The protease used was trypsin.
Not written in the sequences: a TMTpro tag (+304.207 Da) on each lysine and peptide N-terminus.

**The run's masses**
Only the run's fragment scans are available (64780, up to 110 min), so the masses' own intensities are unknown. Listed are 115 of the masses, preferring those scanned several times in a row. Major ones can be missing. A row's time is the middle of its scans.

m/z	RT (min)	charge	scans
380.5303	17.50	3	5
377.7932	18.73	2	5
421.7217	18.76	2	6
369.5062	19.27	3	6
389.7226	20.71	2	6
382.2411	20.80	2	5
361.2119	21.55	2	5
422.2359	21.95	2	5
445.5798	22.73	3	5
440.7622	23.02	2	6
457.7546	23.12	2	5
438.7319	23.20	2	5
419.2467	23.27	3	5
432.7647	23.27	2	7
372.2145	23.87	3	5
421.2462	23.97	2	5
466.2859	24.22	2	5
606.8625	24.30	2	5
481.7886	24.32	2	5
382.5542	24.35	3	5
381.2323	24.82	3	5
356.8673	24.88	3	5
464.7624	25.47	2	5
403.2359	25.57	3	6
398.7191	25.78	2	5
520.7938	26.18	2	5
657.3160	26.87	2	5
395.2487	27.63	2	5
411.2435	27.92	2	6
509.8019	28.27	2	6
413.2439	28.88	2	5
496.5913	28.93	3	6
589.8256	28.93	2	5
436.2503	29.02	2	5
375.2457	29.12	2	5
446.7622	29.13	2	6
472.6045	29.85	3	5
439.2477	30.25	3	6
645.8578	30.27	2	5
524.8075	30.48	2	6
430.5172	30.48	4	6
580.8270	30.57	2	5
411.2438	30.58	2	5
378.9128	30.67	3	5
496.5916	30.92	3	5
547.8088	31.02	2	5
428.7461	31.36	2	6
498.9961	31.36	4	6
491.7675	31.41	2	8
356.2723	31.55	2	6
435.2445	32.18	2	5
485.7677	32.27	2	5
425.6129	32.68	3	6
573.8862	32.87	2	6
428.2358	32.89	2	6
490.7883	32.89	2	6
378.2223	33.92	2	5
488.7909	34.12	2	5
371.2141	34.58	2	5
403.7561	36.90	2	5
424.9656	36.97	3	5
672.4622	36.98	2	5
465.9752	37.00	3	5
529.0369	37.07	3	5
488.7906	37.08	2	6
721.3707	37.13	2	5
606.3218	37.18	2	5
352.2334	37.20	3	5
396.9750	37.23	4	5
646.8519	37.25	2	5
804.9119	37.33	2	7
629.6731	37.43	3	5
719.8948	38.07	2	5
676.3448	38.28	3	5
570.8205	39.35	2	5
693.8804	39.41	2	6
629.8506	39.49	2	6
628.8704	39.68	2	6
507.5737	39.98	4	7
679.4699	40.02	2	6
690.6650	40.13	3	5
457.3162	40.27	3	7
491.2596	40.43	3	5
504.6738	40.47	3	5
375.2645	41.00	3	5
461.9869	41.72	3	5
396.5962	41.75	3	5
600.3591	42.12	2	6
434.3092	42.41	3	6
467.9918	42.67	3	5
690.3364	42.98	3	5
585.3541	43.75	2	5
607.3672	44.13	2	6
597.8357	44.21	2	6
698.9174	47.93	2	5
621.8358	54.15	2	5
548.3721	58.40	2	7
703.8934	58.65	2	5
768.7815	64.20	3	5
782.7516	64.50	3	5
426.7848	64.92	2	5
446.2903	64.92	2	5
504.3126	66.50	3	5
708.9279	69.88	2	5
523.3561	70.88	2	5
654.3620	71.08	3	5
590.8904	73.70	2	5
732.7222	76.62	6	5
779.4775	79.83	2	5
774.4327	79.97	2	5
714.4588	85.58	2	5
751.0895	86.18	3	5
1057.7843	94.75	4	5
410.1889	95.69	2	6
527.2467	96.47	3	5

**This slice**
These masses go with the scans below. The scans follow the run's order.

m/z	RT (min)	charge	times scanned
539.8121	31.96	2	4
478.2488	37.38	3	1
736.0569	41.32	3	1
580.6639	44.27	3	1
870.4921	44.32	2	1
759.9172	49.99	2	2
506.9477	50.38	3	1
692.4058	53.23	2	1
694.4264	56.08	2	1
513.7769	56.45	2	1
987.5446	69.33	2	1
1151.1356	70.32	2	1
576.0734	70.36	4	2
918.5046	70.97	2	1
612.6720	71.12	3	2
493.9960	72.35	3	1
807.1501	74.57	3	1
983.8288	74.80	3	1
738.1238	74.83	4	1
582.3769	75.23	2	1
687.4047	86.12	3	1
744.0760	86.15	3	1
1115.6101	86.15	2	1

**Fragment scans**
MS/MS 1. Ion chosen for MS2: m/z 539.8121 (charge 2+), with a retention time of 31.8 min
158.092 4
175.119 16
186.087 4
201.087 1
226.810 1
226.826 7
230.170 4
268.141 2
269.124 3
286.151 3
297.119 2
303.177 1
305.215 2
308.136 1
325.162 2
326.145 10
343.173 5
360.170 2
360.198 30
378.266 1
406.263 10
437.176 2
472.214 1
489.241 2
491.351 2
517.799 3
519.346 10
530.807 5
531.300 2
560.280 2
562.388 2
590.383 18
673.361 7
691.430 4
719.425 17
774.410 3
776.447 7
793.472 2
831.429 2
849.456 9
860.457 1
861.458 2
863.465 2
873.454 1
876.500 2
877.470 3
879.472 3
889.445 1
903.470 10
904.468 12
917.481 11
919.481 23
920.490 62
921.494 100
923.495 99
Likeliest peptide: TLAEGQR (0.99)
Assignments:
158.09 → y(1)-NH3
175.12 → y(1)
286.15 → y(2)-NH3
303.18 → y(2)
305.22 → intact tag
343.17 → y(3)-NH3
360.20 → y(3)
378.27 → a(1)
406.26 → b(1)
472.21 → y(4)-NH3
489.24 → y(4)
491.35 → a(2)
519.35 → b(2)
530.81 → precursor-H2O++
531.30 → precursor-NH3++
560.28 → y(5)
562.39 → a(3)
590.38 → b(3)
673.36 → y(6)
691.43 → a(4)
719.43 → b(4)
776.45 → b(5)

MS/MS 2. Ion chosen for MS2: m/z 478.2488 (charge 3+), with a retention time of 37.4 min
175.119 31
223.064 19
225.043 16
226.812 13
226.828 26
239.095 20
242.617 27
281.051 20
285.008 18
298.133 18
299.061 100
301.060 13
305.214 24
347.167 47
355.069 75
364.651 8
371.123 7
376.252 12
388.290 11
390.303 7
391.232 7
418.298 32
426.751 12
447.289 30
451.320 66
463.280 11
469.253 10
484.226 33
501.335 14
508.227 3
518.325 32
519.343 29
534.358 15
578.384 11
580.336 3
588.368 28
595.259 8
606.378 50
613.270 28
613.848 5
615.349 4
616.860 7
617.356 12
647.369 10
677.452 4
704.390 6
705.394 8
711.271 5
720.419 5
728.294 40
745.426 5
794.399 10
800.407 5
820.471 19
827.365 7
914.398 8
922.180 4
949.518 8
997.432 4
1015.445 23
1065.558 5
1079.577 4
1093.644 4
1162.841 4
Likeliest peptide: LTSVDEHGDR (0.99)
Assignments:
175.12 → y(1)
242.62 → y(4)++
298.13 → y(5)-H2O++
305.21 → intact tag
347.17 → y(3)
364.65 → y(6)++
390.30 → a(1)
418.30 → b(1)
484.23 → y(4)
501.34 → b(2)-H2O
508.23 → y(9)++
519.34 → b(2)
578.38 → a(3)
588.37 → b(3)-H2O
595.26 → y(5)-H2O
606.38 → b(3)
613.27 → y(5)
711.27 → y(6)-NH3
728.29 → y(6)
820.47 → b(5)
827.37 → y(7)
914.40 → y(8)
949.52 → b(6)
997.43 → y(9)-H2O
1015.45 → y(9)

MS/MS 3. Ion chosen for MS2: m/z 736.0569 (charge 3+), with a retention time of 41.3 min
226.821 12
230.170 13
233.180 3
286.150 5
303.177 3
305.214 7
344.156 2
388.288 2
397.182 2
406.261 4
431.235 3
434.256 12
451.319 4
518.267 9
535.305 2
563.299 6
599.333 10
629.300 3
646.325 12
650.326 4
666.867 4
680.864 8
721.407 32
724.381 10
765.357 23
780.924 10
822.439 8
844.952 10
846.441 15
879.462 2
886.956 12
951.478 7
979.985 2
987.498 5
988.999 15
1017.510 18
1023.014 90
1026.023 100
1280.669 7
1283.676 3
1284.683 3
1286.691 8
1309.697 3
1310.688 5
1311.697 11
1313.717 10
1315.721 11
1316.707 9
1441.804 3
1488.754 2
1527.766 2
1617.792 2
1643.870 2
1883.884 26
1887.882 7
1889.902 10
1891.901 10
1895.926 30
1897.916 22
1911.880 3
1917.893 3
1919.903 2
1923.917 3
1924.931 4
Likeliest peptide: EESDKYSIQSQQR (0.99)
Assignments:
286.15 → y(2)-NH3
303.18 → y(2)
305.21 → intact tag
344.16 → internal QSQ
406.26 → a(1)
431.24 → y(3)
434.26 → b(1)
518.27 → y(4)
535.31 → a(2)
563.30 → b(2)
599.33 → b(5)++
629.30 → y(5)-NH3
646.33 → y(5)
650.33 → b(3)
680.86 → b(6)++
721.41 → y(9)++
724.38 → b(7)++
765.36 → b(4)
780.92 → b(8)++
822.44 → y(11)++
844.95 → b(9)++
846.44 → y(7)
879.46 → b(10)-H2O++
886.96 → y(12)++
1441.80 → y(9)
1643.87 → y(11)

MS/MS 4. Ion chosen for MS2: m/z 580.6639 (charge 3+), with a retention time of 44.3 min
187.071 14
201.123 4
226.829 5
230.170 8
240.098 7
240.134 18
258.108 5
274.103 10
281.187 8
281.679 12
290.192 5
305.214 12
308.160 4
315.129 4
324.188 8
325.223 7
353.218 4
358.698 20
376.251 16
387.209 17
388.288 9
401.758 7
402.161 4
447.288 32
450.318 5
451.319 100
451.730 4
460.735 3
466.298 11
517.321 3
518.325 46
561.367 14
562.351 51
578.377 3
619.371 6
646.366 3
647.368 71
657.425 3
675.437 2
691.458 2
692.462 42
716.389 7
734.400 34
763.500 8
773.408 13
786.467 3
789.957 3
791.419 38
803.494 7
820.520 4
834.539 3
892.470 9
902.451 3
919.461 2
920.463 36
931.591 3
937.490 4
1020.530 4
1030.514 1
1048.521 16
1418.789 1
Likeliest peptide: AAAESGEQLQK (0.99)
Assignments:
187.07 → internal GE
240.10 → internal EQ-H2O
258.11 → internal EQ
274.10 → internal ESG
281.68 → y(2)-NH3++
290.19 → y(2)++
305.21 → intact tag
315.13 → internal GEQ
376.25 → b(1)
402.16 → internal SGEQ
447.29 → b(2)
451.32 → y(1)
518.33 → b(3)
561.37 → y(2)-H2O
562.35 → y(2)-NH3
619.37 → a(4)
647.37 → b(4)
675.44 → y(3)-NH3
692.46 → y(3)
716.39 → b(5)-H2O
734.40 → b(5)
773.41 → b(6)-H2O
791.42 → b(6)
803.49 → y(4)-NH3
820.52 → y(4)
892.47 → a(7)
902.45 → b(7)-H2O
920.46 → b(7)
1020.53 → a(8)
1030.51 → b(8)-H2O
1048.52 → b(8)

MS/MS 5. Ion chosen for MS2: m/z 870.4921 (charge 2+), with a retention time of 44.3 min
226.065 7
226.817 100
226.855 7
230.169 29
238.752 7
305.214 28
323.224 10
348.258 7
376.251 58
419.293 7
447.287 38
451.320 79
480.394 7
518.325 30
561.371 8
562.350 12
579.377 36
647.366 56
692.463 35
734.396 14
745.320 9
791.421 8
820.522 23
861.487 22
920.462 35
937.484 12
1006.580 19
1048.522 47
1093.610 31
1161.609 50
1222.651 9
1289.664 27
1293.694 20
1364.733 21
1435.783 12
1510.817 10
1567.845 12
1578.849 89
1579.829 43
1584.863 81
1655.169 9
Same neutral mass as scan 4, at another charge and at about the same time. Recurring here: scan 4's b(4), b(5), b(6), b(7), b(8), y(1), y(3) and y(4).
Likeliest peptide: AAAESGEQLQK (0.99)
Assignments:
305.21 → intact tag
348.26 → a(1)
376.25 → b(1)
419.29 → a(2)
447.29 → b(2)
451.32 → y(1)
518.33 → b(3)
561.37 → y(2)-H2O
562.35 → y(2)-NH3
579.38 → y(2)
647.37 → b(4)
692.46 → y(3)
734.40 → b(5)
791.42 → b(6)
820.52 → y(4)
861.49 → precursor-H2O++
920.46 → b(7)
1006.58 → y(6)
1048.52 → b(8)
1093.61 → y(7)
1161.61 → b(9)
1222.65 → y(8)
1289.66 → b(10)
1293.69 → y(9)
1364.73 → y(10)

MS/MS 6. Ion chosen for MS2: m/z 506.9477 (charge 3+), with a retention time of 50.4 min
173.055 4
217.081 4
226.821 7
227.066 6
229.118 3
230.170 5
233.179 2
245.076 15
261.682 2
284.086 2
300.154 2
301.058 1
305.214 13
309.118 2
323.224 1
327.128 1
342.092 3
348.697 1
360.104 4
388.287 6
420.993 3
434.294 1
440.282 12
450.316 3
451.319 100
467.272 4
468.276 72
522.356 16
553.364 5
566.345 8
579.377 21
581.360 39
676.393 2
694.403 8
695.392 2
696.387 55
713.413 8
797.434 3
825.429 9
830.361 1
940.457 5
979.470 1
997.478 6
Likeliest peptide: YIDEDGAK (0.99)
Assignments:
173.06 → internal DG
217.08 → internal DE-CO
227.07 → internal DE-H2O
229.12 → internal ID
245.08 → internal DE
261.68 → y(2)++
305.21 → intact tag
342.09 → internal DED-H2O
360.10 → internal DED
434.29 → y(1)-NH3
440.28 → a(1)
451.32 → y(1)
468.28 → b(1)
522.36 → y(2)
553.36 → a(2)
579.38 → y(3)
581.36 → b(2)
676.39 → y(4)-H2O
694.40 → y(4)
696.39 → b(3)
797.43 → a(4)
825.43 → b(4)
940.46 → b(5)
979.47 → b(6)-H2O
997.48 → b(6)

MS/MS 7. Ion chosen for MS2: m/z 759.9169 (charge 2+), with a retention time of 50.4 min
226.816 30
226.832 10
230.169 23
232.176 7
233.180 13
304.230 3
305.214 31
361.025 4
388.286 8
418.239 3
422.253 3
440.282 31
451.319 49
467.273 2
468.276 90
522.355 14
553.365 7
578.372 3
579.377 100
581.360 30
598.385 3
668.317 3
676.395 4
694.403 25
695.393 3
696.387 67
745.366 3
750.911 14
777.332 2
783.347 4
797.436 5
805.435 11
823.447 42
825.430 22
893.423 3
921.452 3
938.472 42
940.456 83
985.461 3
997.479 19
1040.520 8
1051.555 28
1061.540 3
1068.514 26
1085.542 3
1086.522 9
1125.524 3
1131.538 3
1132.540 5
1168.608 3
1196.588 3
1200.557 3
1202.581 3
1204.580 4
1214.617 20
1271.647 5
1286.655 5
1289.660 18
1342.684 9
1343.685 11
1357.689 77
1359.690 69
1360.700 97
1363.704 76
Same neutral mass as scan 6, in a different charge state and at about the same time. The peaks in common include that scan's b(3), b(4), b(5), b(6), y(1), y(2), y(3) and y(4).
Likeliest peptide: YIDEDGAK (0.99)
Assignments:
305.21 → intact tag
440.28 → a(1)
451.32 → y(1)
468.28 → b(1)
522.36 → y(2)
553.37 → a(2)
579.38 → y(3)
581.36 → b(2)
676.40 → y(4)-H2O
694.40 → y(4)
696.39 → b(3)
750.91 → precursor-H2O++
797.44 → a(4)
805.44 → y(5)-H2O
823.45 → y(5)
825.43 → b(4)
921.45 → y(6)-NH3
938.47 → y(6)
940.46 → b(5)
997.48 → b(6)
1040.52 → a(7)
1051.56 → y(7)
1068.51 → b(7)

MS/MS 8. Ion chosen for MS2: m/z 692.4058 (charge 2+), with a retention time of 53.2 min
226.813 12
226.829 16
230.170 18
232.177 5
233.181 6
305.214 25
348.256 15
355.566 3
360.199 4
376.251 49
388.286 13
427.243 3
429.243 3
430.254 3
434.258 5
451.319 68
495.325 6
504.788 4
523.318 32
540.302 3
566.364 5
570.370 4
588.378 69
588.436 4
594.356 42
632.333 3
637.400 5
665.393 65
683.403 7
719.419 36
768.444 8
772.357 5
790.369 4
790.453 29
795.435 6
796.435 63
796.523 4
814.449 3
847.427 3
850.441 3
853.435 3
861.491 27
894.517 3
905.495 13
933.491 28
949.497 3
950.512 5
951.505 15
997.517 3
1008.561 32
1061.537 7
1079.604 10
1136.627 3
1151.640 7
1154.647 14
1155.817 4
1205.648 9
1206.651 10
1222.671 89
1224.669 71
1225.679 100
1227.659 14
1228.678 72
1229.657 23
Likeliest peptide: AFAAMHK (0.99)
Assignments:
305.21 → intact tag
348.26 → a(1)
376.25 → b(1)
451.32 → y(1)
495.33 → a(2)
504.79 → y(6)++
523.32 → b(2)
566.36 → a(3)
570.37 → y(2)-H2O
588.38 → y(2)
594.36 → b(3)
637.40 → a(4)
665.39 → b(4)
683.40 → precursor-H2O++
719.42 → y(3)
790.45 → y(4)
796.44 → b(5)
861.49 → y(5)
905.50 → a(6)
933.49 → b(6)
1008.56 → y(6)

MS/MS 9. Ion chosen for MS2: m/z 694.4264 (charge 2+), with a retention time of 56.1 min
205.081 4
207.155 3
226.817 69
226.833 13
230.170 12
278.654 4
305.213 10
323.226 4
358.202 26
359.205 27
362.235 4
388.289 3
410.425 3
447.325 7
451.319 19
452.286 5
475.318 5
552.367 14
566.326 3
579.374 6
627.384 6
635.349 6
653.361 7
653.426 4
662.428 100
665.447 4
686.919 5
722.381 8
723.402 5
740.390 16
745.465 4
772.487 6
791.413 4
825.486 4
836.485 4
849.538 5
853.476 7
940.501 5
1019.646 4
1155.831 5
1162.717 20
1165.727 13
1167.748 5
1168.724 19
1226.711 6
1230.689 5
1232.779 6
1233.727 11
Likeliest peptide: GLM[+15.9949]TITK (0.90)
Assignments:
305.21 → intact tag
362.24 → b(1)
447.33 → a(2)
451.32 → y(1)
475.32 → b(2)
552.37 → y(2)
662.43 → precursor-CH4SO++
665.45 → y(3)
723.40 → b(4)
772.49 → b(5)-CH4SO
836.49 → b(5)
849.54 → y(5)-CH4SO

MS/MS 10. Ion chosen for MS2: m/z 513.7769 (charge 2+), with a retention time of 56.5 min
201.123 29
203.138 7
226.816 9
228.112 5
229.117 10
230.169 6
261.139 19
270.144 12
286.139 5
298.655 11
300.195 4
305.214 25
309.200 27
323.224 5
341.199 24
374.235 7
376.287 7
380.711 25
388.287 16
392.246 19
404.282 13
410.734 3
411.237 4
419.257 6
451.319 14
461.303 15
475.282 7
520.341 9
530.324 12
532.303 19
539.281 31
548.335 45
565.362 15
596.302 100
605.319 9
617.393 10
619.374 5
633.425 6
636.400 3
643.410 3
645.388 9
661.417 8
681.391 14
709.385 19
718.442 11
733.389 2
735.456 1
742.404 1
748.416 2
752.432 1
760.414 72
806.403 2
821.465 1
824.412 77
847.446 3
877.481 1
Likeliest peptide: SM[+15.9949]GIDIA (0.70)
Assignments:
203.14 → y(2)
286.14 → internal GID
305.21 → intact tag
392.25 → b(1)
475.28 → b(2)-CH4SO
532.30 → b(3)-CH4SO
539.28 → b(2)
596.30 → b(3)
645.39 → b(4)-CH4SO
681.39 → a(4)
709.39 → b(4)
760.41 → b(5)-CH4SO
806.40 → b(5)-H2O
824.41 → b(5)
Likely interfering peptide: VGSLGWANK (3+), giving y(1) 451.32, b(2) 461.30, b(3) 548.34, y(2) 565.36, y(3) 636.40, b(4) 661.42, b(5) 718.44

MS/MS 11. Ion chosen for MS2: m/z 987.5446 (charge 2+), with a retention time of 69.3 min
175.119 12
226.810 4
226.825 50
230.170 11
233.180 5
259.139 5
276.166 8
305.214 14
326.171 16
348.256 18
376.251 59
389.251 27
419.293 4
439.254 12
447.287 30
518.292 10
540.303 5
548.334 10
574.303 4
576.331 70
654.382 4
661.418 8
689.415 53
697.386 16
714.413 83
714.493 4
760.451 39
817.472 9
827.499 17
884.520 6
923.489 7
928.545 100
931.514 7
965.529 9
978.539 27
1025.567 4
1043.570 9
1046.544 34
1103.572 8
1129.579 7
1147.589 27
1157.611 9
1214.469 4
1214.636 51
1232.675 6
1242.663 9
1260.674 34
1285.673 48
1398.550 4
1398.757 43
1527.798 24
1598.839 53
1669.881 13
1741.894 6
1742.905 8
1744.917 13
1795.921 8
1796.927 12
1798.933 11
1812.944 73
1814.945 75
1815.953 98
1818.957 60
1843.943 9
Likeliest peptide: AAELAGNDTIPVEITR (0.99)
Assignments:
175.12 → y(1)
259.14 → y(2)-NH3
276.17 → y(2)
305.21 → intact tag
326.17 → internal PVE
348.26 → a(1)
376.25 → b(1)
389.25 → y(3)
419.29 → a(2)
439.25 → internal IPVE
447.29 → b(2)
518.29 → y(4)
540.30 → internal PVEIT
548.33 → a(3)
576.33 → b(3)
661.42 → a(4)
689.42 → b(4)
697.39 → y(6)-NH3
714.41 → y(6)
760.45 → b(5)
817.47 → b(6)
827.50 → y(7)
928.55 → y(8)
931.51 → b(7)
978.54 → precursor-H2O++
1025.57 → y(9)-H2O
1043.57 → y(9)
1046.54 → b(8)
1129.58 → b(9)-H2O
1147.59 → b(9)
1157.61 → y(10)
1214.64 → y(11)
1232.68 → a(10)
1242.66 → b(10)-H2O
1260.67 → b(10)
1285.67 → y(12)
1398.76 → y(13)
1527.80 → y(14)
1598.84 → y(15)

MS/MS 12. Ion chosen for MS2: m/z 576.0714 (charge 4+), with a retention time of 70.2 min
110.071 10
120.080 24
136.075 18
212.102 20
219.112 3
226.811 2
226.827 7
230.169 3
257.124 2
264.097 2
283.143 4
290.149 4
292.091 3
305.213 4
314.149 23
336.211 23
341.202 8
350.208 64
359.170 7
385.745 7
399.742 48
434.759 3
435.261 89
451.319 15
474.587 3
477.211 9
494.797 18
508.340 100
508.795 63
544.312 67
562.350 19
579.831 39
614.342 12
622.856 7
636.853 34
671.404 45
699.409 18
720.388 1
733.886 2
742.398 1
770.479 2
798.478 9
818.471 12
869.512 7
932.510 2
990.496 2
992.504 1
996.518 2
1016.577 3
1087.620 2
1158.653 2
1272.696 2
Likeliest peptide: LGSHVAFAANPNFYGK (0.99)
Assignments:
110.07 → immonium H
120.08 → immonium F
136.08 → immonium Y
212.10 → internal NP
219.11 → internal AF
257.12 → internal AAN
290.15 → internal AFA
305.21 → intact tag
341.20 → b(4)-H2O++
350.21 → b(4)++
359.17 → internal PNF
399.74 → b(5)++
435.26 → b(6)++
451.32 → y(1)
508.34 → y(2)
508.80 → b(7)++
544.31 → b(8)++
562.35 → b(3)
579.83 → b(9)++
636.85 → b(10)++
671.40 → y(3)
699.41 → b(4)
733.89 → b(12)-NH3++
742.40 → b(12)++
770.48 → a(5)
798.48 → b(5)
818.47 → y(4)
869.51 → b(6)
932.51 → y(5)
1016.58 → b(7)
1087.62 → b(8)
1158.65 → b(9)
1272.70 → b(10)

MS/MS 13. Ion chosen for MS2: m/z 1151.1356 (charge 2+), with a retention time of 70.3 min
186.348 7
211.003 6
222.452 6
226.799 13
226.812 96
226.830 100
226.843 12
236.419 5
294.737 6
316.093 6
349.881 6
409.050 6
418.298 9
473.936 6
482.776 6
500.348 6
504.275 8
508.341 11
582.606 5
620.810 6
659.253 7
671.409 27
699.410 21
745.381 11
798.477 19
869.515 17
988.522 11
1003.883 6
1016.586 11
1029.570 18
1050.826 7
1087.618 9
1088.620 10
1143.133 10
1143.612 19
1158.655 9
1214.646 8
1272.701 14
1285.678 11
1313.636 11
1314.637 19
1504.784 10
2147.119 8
Same neutral mass as scan 12, in a different charge state and at about the same time. Shared peaks include that scan's b(5), b(6), b(7), b(8), b(9), b(10), y(2) and y(3).
Likeliest peptide: LGSHVAFAANPNFYGK (0.99)
Assignments:
418.30 → b(1)
508.34 → y(2)
671.41 → y(3)
699.41 → b(4)
798.48 → b(5)
869.52 → b(6)
1016.59 → b(7)
1029.57 → y(6)
1087.62 → b(8)
1088.62 → b(8) isotope
1143.61 → y(7)
1158.66 → b(9)
1214.65 → y(8)
1272.70 → b(10)
1285.68 → y(9)

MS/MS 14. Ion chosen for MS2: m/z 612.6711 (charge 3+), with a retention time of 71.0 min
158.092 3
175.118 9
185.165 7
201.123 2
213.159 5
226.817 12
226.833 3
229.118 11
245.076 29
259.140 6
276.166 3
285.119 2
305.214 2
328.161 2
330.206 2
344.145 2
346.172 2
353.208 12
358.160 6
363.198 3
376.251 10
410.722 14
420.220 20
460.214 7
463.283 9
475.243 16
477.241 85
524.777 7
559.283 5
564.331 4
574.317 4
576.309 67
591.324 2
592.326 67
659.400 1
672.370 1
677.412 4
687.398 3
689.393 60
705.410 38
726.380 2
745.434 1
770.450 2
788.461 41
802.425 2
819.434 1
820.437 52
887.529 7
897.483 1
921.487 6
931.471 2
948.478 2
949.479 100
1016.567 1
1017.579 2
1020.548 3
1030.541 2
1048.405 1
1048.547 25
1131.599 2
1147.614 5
Likeliest peptide: ASEIDEVVLVGGSTR (0.99)
Assignments:
158.09 → y(1)-NH3
175.12 → y(1)
185.17 → internal VL-CO
201.12 → internal ID-CO
213.16 → internal VL
229.12 → internal ID
245.08 → internal DE
259.14 → y(2)-NH3
276.17 → y(2)
305.21 → intact tag
344.15 → internal DEV
346.17 → y(3)-NH3
358.16 → internal EID
363.20 → y(3)
376.25 → b(1)
420.22 → y(4)
460.21 → y(5)-NH3
463.28 → b(2)
477.24 → y(5)
559.28 → y(6)-NH3
564.33 → a(3)
574.32 → b(3)-H2O
576.31 → y(6)
592.33 → b(3)
672.37 → y(7)-NH3
677.41 → a(4)
687.40 → b(4)-H2O
689.39 → y(7)
705.41 → b(4)
770.45 → y(8)-H2O
788.46 → y(8)
802.43 → b(5)-H2O
820.44 → b(5)
887.53 → y(9)
921.49 → a(6)
931.47 → b(6)-H2O
949.48 → b(6)
1016.57 → y(10)
1020.55 → a(7)
1030.54 → b(7)-H2O
1048.55 → b(7)
1131.60 → y(11)
1147.61 → b(8)

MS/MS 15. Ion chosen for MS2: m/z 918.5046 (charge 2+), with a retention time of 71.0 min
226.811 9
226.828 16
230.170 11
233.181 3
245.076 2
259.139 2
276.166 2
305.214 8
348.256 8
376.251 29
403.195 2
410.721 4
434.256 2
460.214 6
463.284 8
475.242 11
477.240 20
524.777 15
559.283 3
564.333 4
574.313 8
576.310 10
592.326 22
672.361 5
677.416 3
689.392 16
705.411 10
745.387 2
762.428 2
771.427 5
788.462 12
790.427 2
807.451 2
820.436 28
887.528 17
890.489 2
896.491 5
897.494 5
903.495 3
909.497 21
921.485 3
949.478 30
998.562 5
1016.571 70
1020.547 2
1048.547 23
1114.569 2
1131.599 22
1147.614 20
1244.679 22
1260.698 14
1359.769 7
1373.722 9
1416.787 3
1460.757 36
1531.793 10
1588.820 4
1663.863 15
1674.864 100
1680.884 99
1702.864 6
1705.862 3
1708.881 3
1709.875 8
Same neutral mass as scan 14, in a different charge state and at about the same time. Shared peaks include scan 14's y(2), y(5), y(6), y(7), y(8), y(9), y(10) and y(11).
Likeliest peptide: ASEIDEVVLVGGSTR (0.99)
Assignments:
245.08 → internal DE
259.14 → y(2)-NH3
276.17 → y(2)
305.21 → intact tag
348.26 → a(1)
376.25 → b(1)
403.20 → y(4)-NH3
460.21 → y(5)-NH3
463.28 → b(2)
477.24 → y(5)
559.28 → y(6)-NH3
564.33 → a(3)
574.31 → b(3)-H2O
576.31 → y(6)
592.33 → b(3)
672.36 → y(7)-NH3
677.42 → a(4)
689.39 → y(7)
705.41 → b(4)
771.43 → y(8)-NH3
788.46 → y(8)
820.44 → b(5)
887.53 → y(9)
909.50 → precursor-H2O++
921.49 → a(6)
949.48 → b(6)
998.56 → y(10)-H2O
1016.57 → y(10)
1020.55 → a(7)
1048.55 → b(7)
1114.57 → y(11)-NH3
1131.60 → y(11)
1147.61 → b(8)
1244.68 → y(12)
1260.70 → b(9)
1359.77 → b(10)
1373.72 → y(13)
1416.79 → b(11)
1460.76 → y(14)

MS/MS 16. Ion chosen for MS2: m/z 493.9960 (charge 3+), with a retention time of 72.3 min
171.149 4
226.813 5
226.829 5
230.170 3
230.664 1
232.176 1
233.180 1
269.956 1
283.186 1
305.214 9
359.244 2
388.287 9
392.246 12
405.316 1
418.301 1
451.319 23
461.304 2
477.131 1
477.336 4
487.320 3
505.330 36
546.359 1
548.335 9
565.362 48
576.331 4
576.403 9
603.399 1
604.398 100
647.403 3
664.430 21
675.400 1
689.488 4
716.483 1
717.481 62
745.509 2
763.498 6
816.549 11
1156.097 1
Likeliest peptide: SLVIVVNK (0.99)
Assignments:
283.19 → y(2)++
305.21 → intact tag
392.25 → b(1)
451.32 → y(1)
477.34 → a(2)
487.32 → b(2)-H2O
505.33 → b(2)
548.34 → y(2)-NH3
565.36 → y(2)
576.40 → a(3)
604.40 → b(3)
647.40 → y(3)-NH3
664.43 → y(3)
689.49 → a(4)
717.48 → b(4)
763.50 → y(4)
816.55 → b(5)

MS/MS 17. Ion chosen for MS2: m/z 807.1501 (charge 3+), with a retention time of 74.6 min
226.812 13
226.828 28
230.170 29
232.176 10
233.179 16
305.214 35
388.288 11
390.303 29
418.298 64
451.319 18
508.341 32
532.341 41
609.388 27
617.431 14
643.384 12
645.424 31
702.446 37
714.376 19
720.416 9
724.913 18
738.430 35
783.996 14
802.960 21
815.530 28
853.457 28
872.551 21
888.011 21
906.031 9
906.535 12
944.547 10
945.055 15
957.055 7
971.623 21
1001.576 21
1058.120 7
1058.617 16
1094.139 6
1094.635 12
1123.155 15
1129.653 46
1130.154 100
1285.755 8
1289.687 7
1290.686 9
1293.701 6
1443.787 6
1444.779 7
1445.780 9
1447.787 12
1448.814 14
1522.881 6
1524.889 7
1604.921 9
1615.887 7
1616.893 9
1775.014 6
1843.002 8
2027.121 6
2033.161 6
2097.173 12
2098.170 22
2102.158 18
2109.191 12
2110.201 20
Likeliest peptide: INLGIGVYKDETGK (0.99)
Assignments:
305.21 → intact tag
390.30 → a(1)
418.30 → b(1)
451.32 → y(1)
508.34 → y(2)
532.34 → b(2)
609.39 → y(3)
617.43 → a(3)
643.38 → y(6)++
645.42 → b(3)
702.45 → b(4)
720.42 → y(4)-H2O
724.91 → y(7)++
738.43 → y(4)
784.00 → b(9)++
802.96 → y(9)++
815.53 → b(5)
853.46 → y(5)
872.55 → b(6)
888.01 → y(11)++
906.03 → b(11)++
906.54 → b(11)++ isotope
944.55 → y(12)++
945.06 → y(12)++ isotope
971.62 → b(7)
1001.58 → y(13)++
1285.76 → y(6)
1448.81 → y(7)
1604.92 → y(9)
1775.01 → y(11)

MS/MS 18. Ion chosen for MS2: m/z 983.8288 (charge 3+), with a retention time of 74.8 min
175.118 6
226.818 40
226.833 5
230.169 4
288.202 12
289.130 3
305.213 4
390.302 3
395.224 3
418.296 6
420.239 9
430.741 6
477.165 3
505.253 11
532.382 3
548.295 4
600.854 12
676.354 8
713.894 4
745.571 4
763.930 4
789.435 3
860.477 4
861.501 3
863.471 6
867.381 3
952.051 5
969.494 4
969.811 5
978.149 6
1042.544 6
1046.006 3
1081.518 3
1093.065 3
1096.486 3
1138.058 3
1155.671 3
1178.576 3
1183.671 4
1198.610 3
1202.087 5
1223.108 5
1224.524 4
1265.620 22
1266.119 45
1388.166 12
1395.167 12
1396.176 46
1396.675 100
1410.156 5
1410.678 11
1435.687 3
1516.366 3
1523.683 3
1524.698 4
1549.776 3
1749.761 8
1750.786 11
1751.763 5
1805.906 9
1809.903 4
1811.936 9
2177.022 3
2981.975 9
Likeliest peptide: DGAQLAALRPEVAEQTETMEQAMR (0.99)
Assignments:
175.12 → y(1)
289.13 → y(2)-NH3
305.21 → intact tag
420.24 → b(1)
505.25 → y(4)
548.30 → b(3)
600.85 → b(9)++
676.35 → b(4)
713.89 → b(11)++
789.44 → b(5)
860.48 → b(6)
863.47 → b(14)++
969.49 → b(16)-NH3++
978.15 → precursor-NH3+++
1042.54 → b(17)++
1093.07 → b(18)++
1096.49 → y(9)
1183.67 → b(9)-NH3
1223.11 → b(20)++
1224.52 → y(10)
1265.62 → y(23)++
1266.12 → y(23)++ isotope
1388.17 → b(23)++
1523.68 → y(13)
1524.70 → y(13) isotope
1749.76 → y(15)

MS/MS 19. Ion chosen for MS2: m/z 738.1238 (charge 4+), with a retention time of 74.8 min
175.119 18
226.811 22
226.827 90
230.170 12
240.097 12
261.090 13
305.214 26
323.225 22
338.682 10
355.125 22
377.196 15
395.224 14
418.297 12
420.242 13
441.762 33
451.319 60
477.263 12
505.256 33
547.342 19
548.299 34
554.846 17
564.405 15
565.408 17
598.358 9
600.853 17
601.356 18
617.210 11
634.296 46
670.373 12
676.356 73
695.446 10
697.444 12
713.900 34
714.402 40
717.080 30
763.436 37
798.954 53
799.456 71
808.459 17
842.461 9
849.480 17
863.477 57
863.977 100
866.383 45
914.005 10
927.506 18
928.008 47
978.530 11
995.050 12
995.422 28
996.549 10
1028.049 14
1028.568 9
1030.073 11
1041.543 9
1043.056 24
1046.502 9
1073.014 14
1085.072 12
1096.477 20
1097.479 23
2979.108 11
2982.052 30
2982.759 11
Same neutral mass as scan 18, at another charge and at about the same time. Recurring here: that scan's b(3), b(4), b(9)++, b(11)++, b(14)++, y(1), y(4) and y(9).
Likeliest peptide: DGAQLAALRPEVAEQTETMEQAMR (0.99)
Assignments:
175.12 → y(1)
305.21 → intact tag
377.20 → y(3)
420.24 → b(1)
477.26 → b(2)
505.26 → y(4)
548.30 → b(3)
600.85 → b(9)++
601.36 → b(9)++ isotope
634.30 → y(5)
676.36 → b(4)
713.90 → b(11)++
714.40 → b(11)++ isotope
763.44 → b(12)++
798.95 → b(13)++
799.46 → b(13)++ isotope
842.46 → b(6)-H2O
863.48 → b(14)++
863.98 → b(14)++ isotope
866.38 → y(7)
927.51 → b(15)++
995.42 → y(8)
1096.48 → y(9)
1097.48 → y(9) isotope

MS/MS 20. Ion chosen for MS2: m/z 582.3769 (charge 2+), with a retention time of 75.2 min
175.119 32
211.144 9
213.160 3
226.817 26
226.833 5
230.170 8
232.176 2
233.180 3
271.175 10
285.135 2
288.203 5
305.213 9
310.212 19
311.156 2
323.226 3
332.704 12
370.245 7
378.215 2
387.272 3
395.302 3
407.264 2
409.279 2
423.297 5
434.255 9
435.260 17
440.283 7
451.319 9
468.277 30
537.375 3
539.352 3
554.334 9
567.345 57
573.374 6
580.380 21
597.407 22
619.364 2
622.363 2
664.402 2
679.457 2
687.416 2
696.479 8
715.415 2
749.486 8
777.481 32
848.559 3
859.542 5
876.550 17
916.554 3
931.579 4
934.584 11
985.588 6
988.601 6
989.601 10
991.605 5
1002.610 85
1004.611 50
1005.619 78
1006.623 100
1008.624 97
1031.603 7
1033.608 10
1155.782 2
Likeliest peptide: YVPLVLR (0.99)
Assignments:
175.12 → y(1)
271.18 → y(2)-NH3
288.20 → y(2)
305.21 → intact tag
310.21 → internal VPL
370.25 → y(3)-NH3
387.27 → y(3)
409.28 → internal VPLV
423.30 → internal PLVL
440.28 → a(1)
468.28 → b(1)
539.35 → a(2)
567.35 → b(2)
573.37 → precursor-H2O++
580.38 → y(5)-NH3
597.41 → y(5)
664.40 → b(3)
696.48 → y(6)
749.49 → a(4)
777.48 → b(4)
848.56 → a(5)
876.55 → b(5)

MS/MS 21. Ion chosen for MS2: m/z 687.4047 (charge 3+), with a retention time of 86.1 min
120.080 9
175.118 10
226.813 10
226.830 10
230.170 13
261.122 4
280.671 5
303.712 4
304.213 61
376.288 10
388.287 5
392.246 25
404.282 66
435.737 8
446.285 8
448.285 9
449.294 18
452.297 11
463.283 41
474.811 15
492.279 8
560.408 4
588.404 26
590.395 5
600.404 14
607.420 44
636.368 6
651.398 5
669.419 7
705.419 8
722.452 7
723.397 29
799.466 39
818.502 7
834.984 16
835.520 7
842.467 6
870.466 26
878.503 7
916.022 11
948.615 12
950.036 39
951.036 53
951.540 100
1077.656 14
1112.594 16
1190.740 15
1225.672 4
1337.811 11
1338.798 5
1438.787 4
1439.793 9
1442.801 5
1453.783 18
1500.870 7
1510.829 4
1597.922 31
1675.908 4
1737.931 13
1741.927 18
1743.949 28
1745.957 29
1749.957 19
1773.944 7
Likeliest peptide: SAPYFLEILDKR (0.99)
Assignments:
120.08 → immonium F
175.12 → y(1)
261.12 → internal PY
304.21 → y(2)++
392.25 → b(1)
463.28 → b(2)
474.81 → y(5)++
590.40 → y(2)-NH3
607.42 → y(2)
705.42 → y(3)-NH3
722.45 → y(3)
723.40 → b(4)
799.47 → y(10)++
818.50 → y(4)-NH3
834.98 → y(11)++
842.47 → a(5)
870.47 → b(5)
948.62 → y(5)
1077.66 → y(6)
1112.59 → b(7)
1190.74 → y(7)
1225.67 → b(8)
1337.81 → y(8)
1453.78 → b(10)
1500.87 → y(9)
1597.92 → y(10)

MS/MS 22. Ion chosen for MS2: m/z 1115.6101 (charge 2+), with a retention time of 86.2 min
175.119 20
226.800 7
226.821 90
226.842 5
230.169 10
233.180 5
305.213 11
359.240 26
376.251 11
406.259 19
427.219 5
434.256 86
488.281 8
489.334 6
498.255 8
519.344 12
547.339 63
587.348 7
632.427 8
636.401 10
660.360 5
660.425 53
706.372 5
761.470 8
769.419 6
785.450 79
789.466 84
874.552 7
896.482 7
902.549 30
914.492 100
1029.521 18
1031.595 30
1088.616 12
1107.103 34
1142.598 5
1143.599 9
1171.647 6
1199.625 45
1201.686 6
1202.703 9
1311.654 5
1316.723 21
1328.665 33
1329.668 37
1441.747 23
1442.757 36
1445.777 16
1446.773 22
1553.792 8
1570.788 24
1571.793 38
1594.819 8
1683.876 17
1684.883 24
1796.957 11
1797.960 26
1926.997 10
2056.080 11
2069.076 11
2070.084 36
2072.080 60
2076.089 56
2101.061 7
Likeliest peptide: ELLEIEGLDEPTVEALR (0.99)
Assignments:
175.12 → y(1)
305.21 → intact tag
359.24 → y(3)
406.26 → a(1)
427.22 → internal EPTV
434.26 → b(1)
488.28 → y(4)
498.26 → internal PTVEA
519.34 → a(2)
547.34 → b(2)
587.35 → y(5)
632.43 → a(3)
660.43 → b(3)
761.47 → a(4)
785.45 → y(7)
789.47 → b(4)
874.55 → a(5)
896.48 → y(8)-H2O
902.55 → b(5)
914.49 → y(8)
1029.52 → y(9)
1031.60 → b(6)
1088.62 → b(7)
1107.10 → precursor-NH3++
1142.60 → y(10)
1199.63 → y(11)
1201.69 → b(8)
1316.72 → b(9)
1328.67 → y(12)
1329.67 → y(12) isotope
1441.75 → y(13)
1442.76 → y(13) isotope
1445.78 → b(10)
1446.77 → b(10) isotope
1570.79 → y(14)
1571.79 → y(14) isotope
1683.88 → y(15)
1684.88 → y(15) isotope
1796.96 → y(16)
2056.08 → b(16)

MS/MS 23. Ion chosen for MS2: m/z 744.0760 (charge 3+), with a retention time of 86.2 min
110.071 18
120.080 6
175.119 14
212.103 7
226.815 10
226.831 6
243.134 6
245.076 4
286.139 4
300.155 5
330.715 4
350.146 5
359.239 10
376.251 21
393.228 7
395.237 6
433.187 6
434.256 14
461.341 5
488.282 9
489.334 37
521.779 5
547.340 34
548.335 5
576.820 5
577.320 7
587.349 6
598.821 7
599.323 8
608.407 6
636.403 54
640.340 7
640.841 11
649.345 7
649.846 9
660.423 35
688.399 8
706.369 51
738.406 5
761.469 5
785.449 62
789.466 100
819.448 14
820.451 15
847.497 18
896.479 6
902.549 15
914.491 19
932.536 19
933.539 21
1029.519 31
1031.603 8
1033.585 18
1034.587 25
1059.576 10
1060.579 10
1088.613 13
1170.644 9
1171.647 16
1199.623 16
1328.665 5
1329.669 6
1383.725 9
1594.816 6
Same neutral mass as scan 22, in a different charge state and at about the same time. Recurring here: that scan's y(3), y(4), y(5), y(7), y(8), y(9), y(11) and y(12).
Likeliest peptide: ELLEIEGLDEPTVEALR (0.99)
Assignments:
175.12 → y(1)
243.13 → internal LE
245.08 → internal DE
286.14 → internal GLD
300.16 → internal IEG
359.24 → y(3)
393.23 → y(7)++
434.26 → b(1)
488.28 → y(4)
547.34 → b(2)
587.35 → y(5)
660.42 → b(3)
688.40 → y(6)
738.41 → precursor-NH3+++
761.47 → a(4)
785.45 → y(7)
789.47 → b(4)
896.48 → y(8)-H2O
902.55 → b(5)
914.49 → y(8)
1029.52 → y(9)
1088.61 → b(7)
1199.62 → y(11)
1328.67 → y(12)
1329.67 → y(12) isotope

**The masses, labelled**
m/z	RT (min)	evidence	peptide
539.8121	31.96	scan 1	TLAEGQR
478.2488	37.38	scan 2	LTSVDEHGDR
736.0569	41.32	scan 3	EESDKYSIQSQQR
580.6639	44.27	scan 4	AAAESGEQLQK
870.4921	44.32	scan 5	AAAESGEQLQK
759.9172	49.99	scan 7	YIDEDGAK
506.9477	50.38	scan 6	YIDEDGAK
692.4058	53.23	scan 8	AFAAMHK
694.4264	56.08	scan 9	GLM[+15.9949]TITK
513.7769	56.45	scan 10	SM[+15.9949]GIDIA (uncertain)
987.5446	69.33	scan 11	AAELAGNDTIPVEITR
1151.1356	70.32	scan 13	LGSHVAFAANPNFYGK
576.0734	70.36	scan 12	LGSHVAFAANPNFYGK
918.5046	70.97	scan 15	ASEIDEVVLVGGSTR
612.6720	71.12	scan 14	ASEIDEVVLVGGSTR
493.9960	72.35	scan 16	SLVIVVNK
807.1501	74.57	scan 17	INLGIGVYKDETGK
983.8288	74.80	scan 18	DGAQLAALRPEVAEQTETMEQAMR
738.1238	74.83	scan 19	DGAQLAALRPEVAEQTETMEQAMR
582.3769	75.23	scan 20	YVPLVLR
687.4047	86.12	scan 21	SAPYFLEILDKR
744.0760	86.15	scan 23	ELLEIEGLDEPTVEALR
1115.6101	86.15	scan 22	ELLEIEGLDEPTVEALR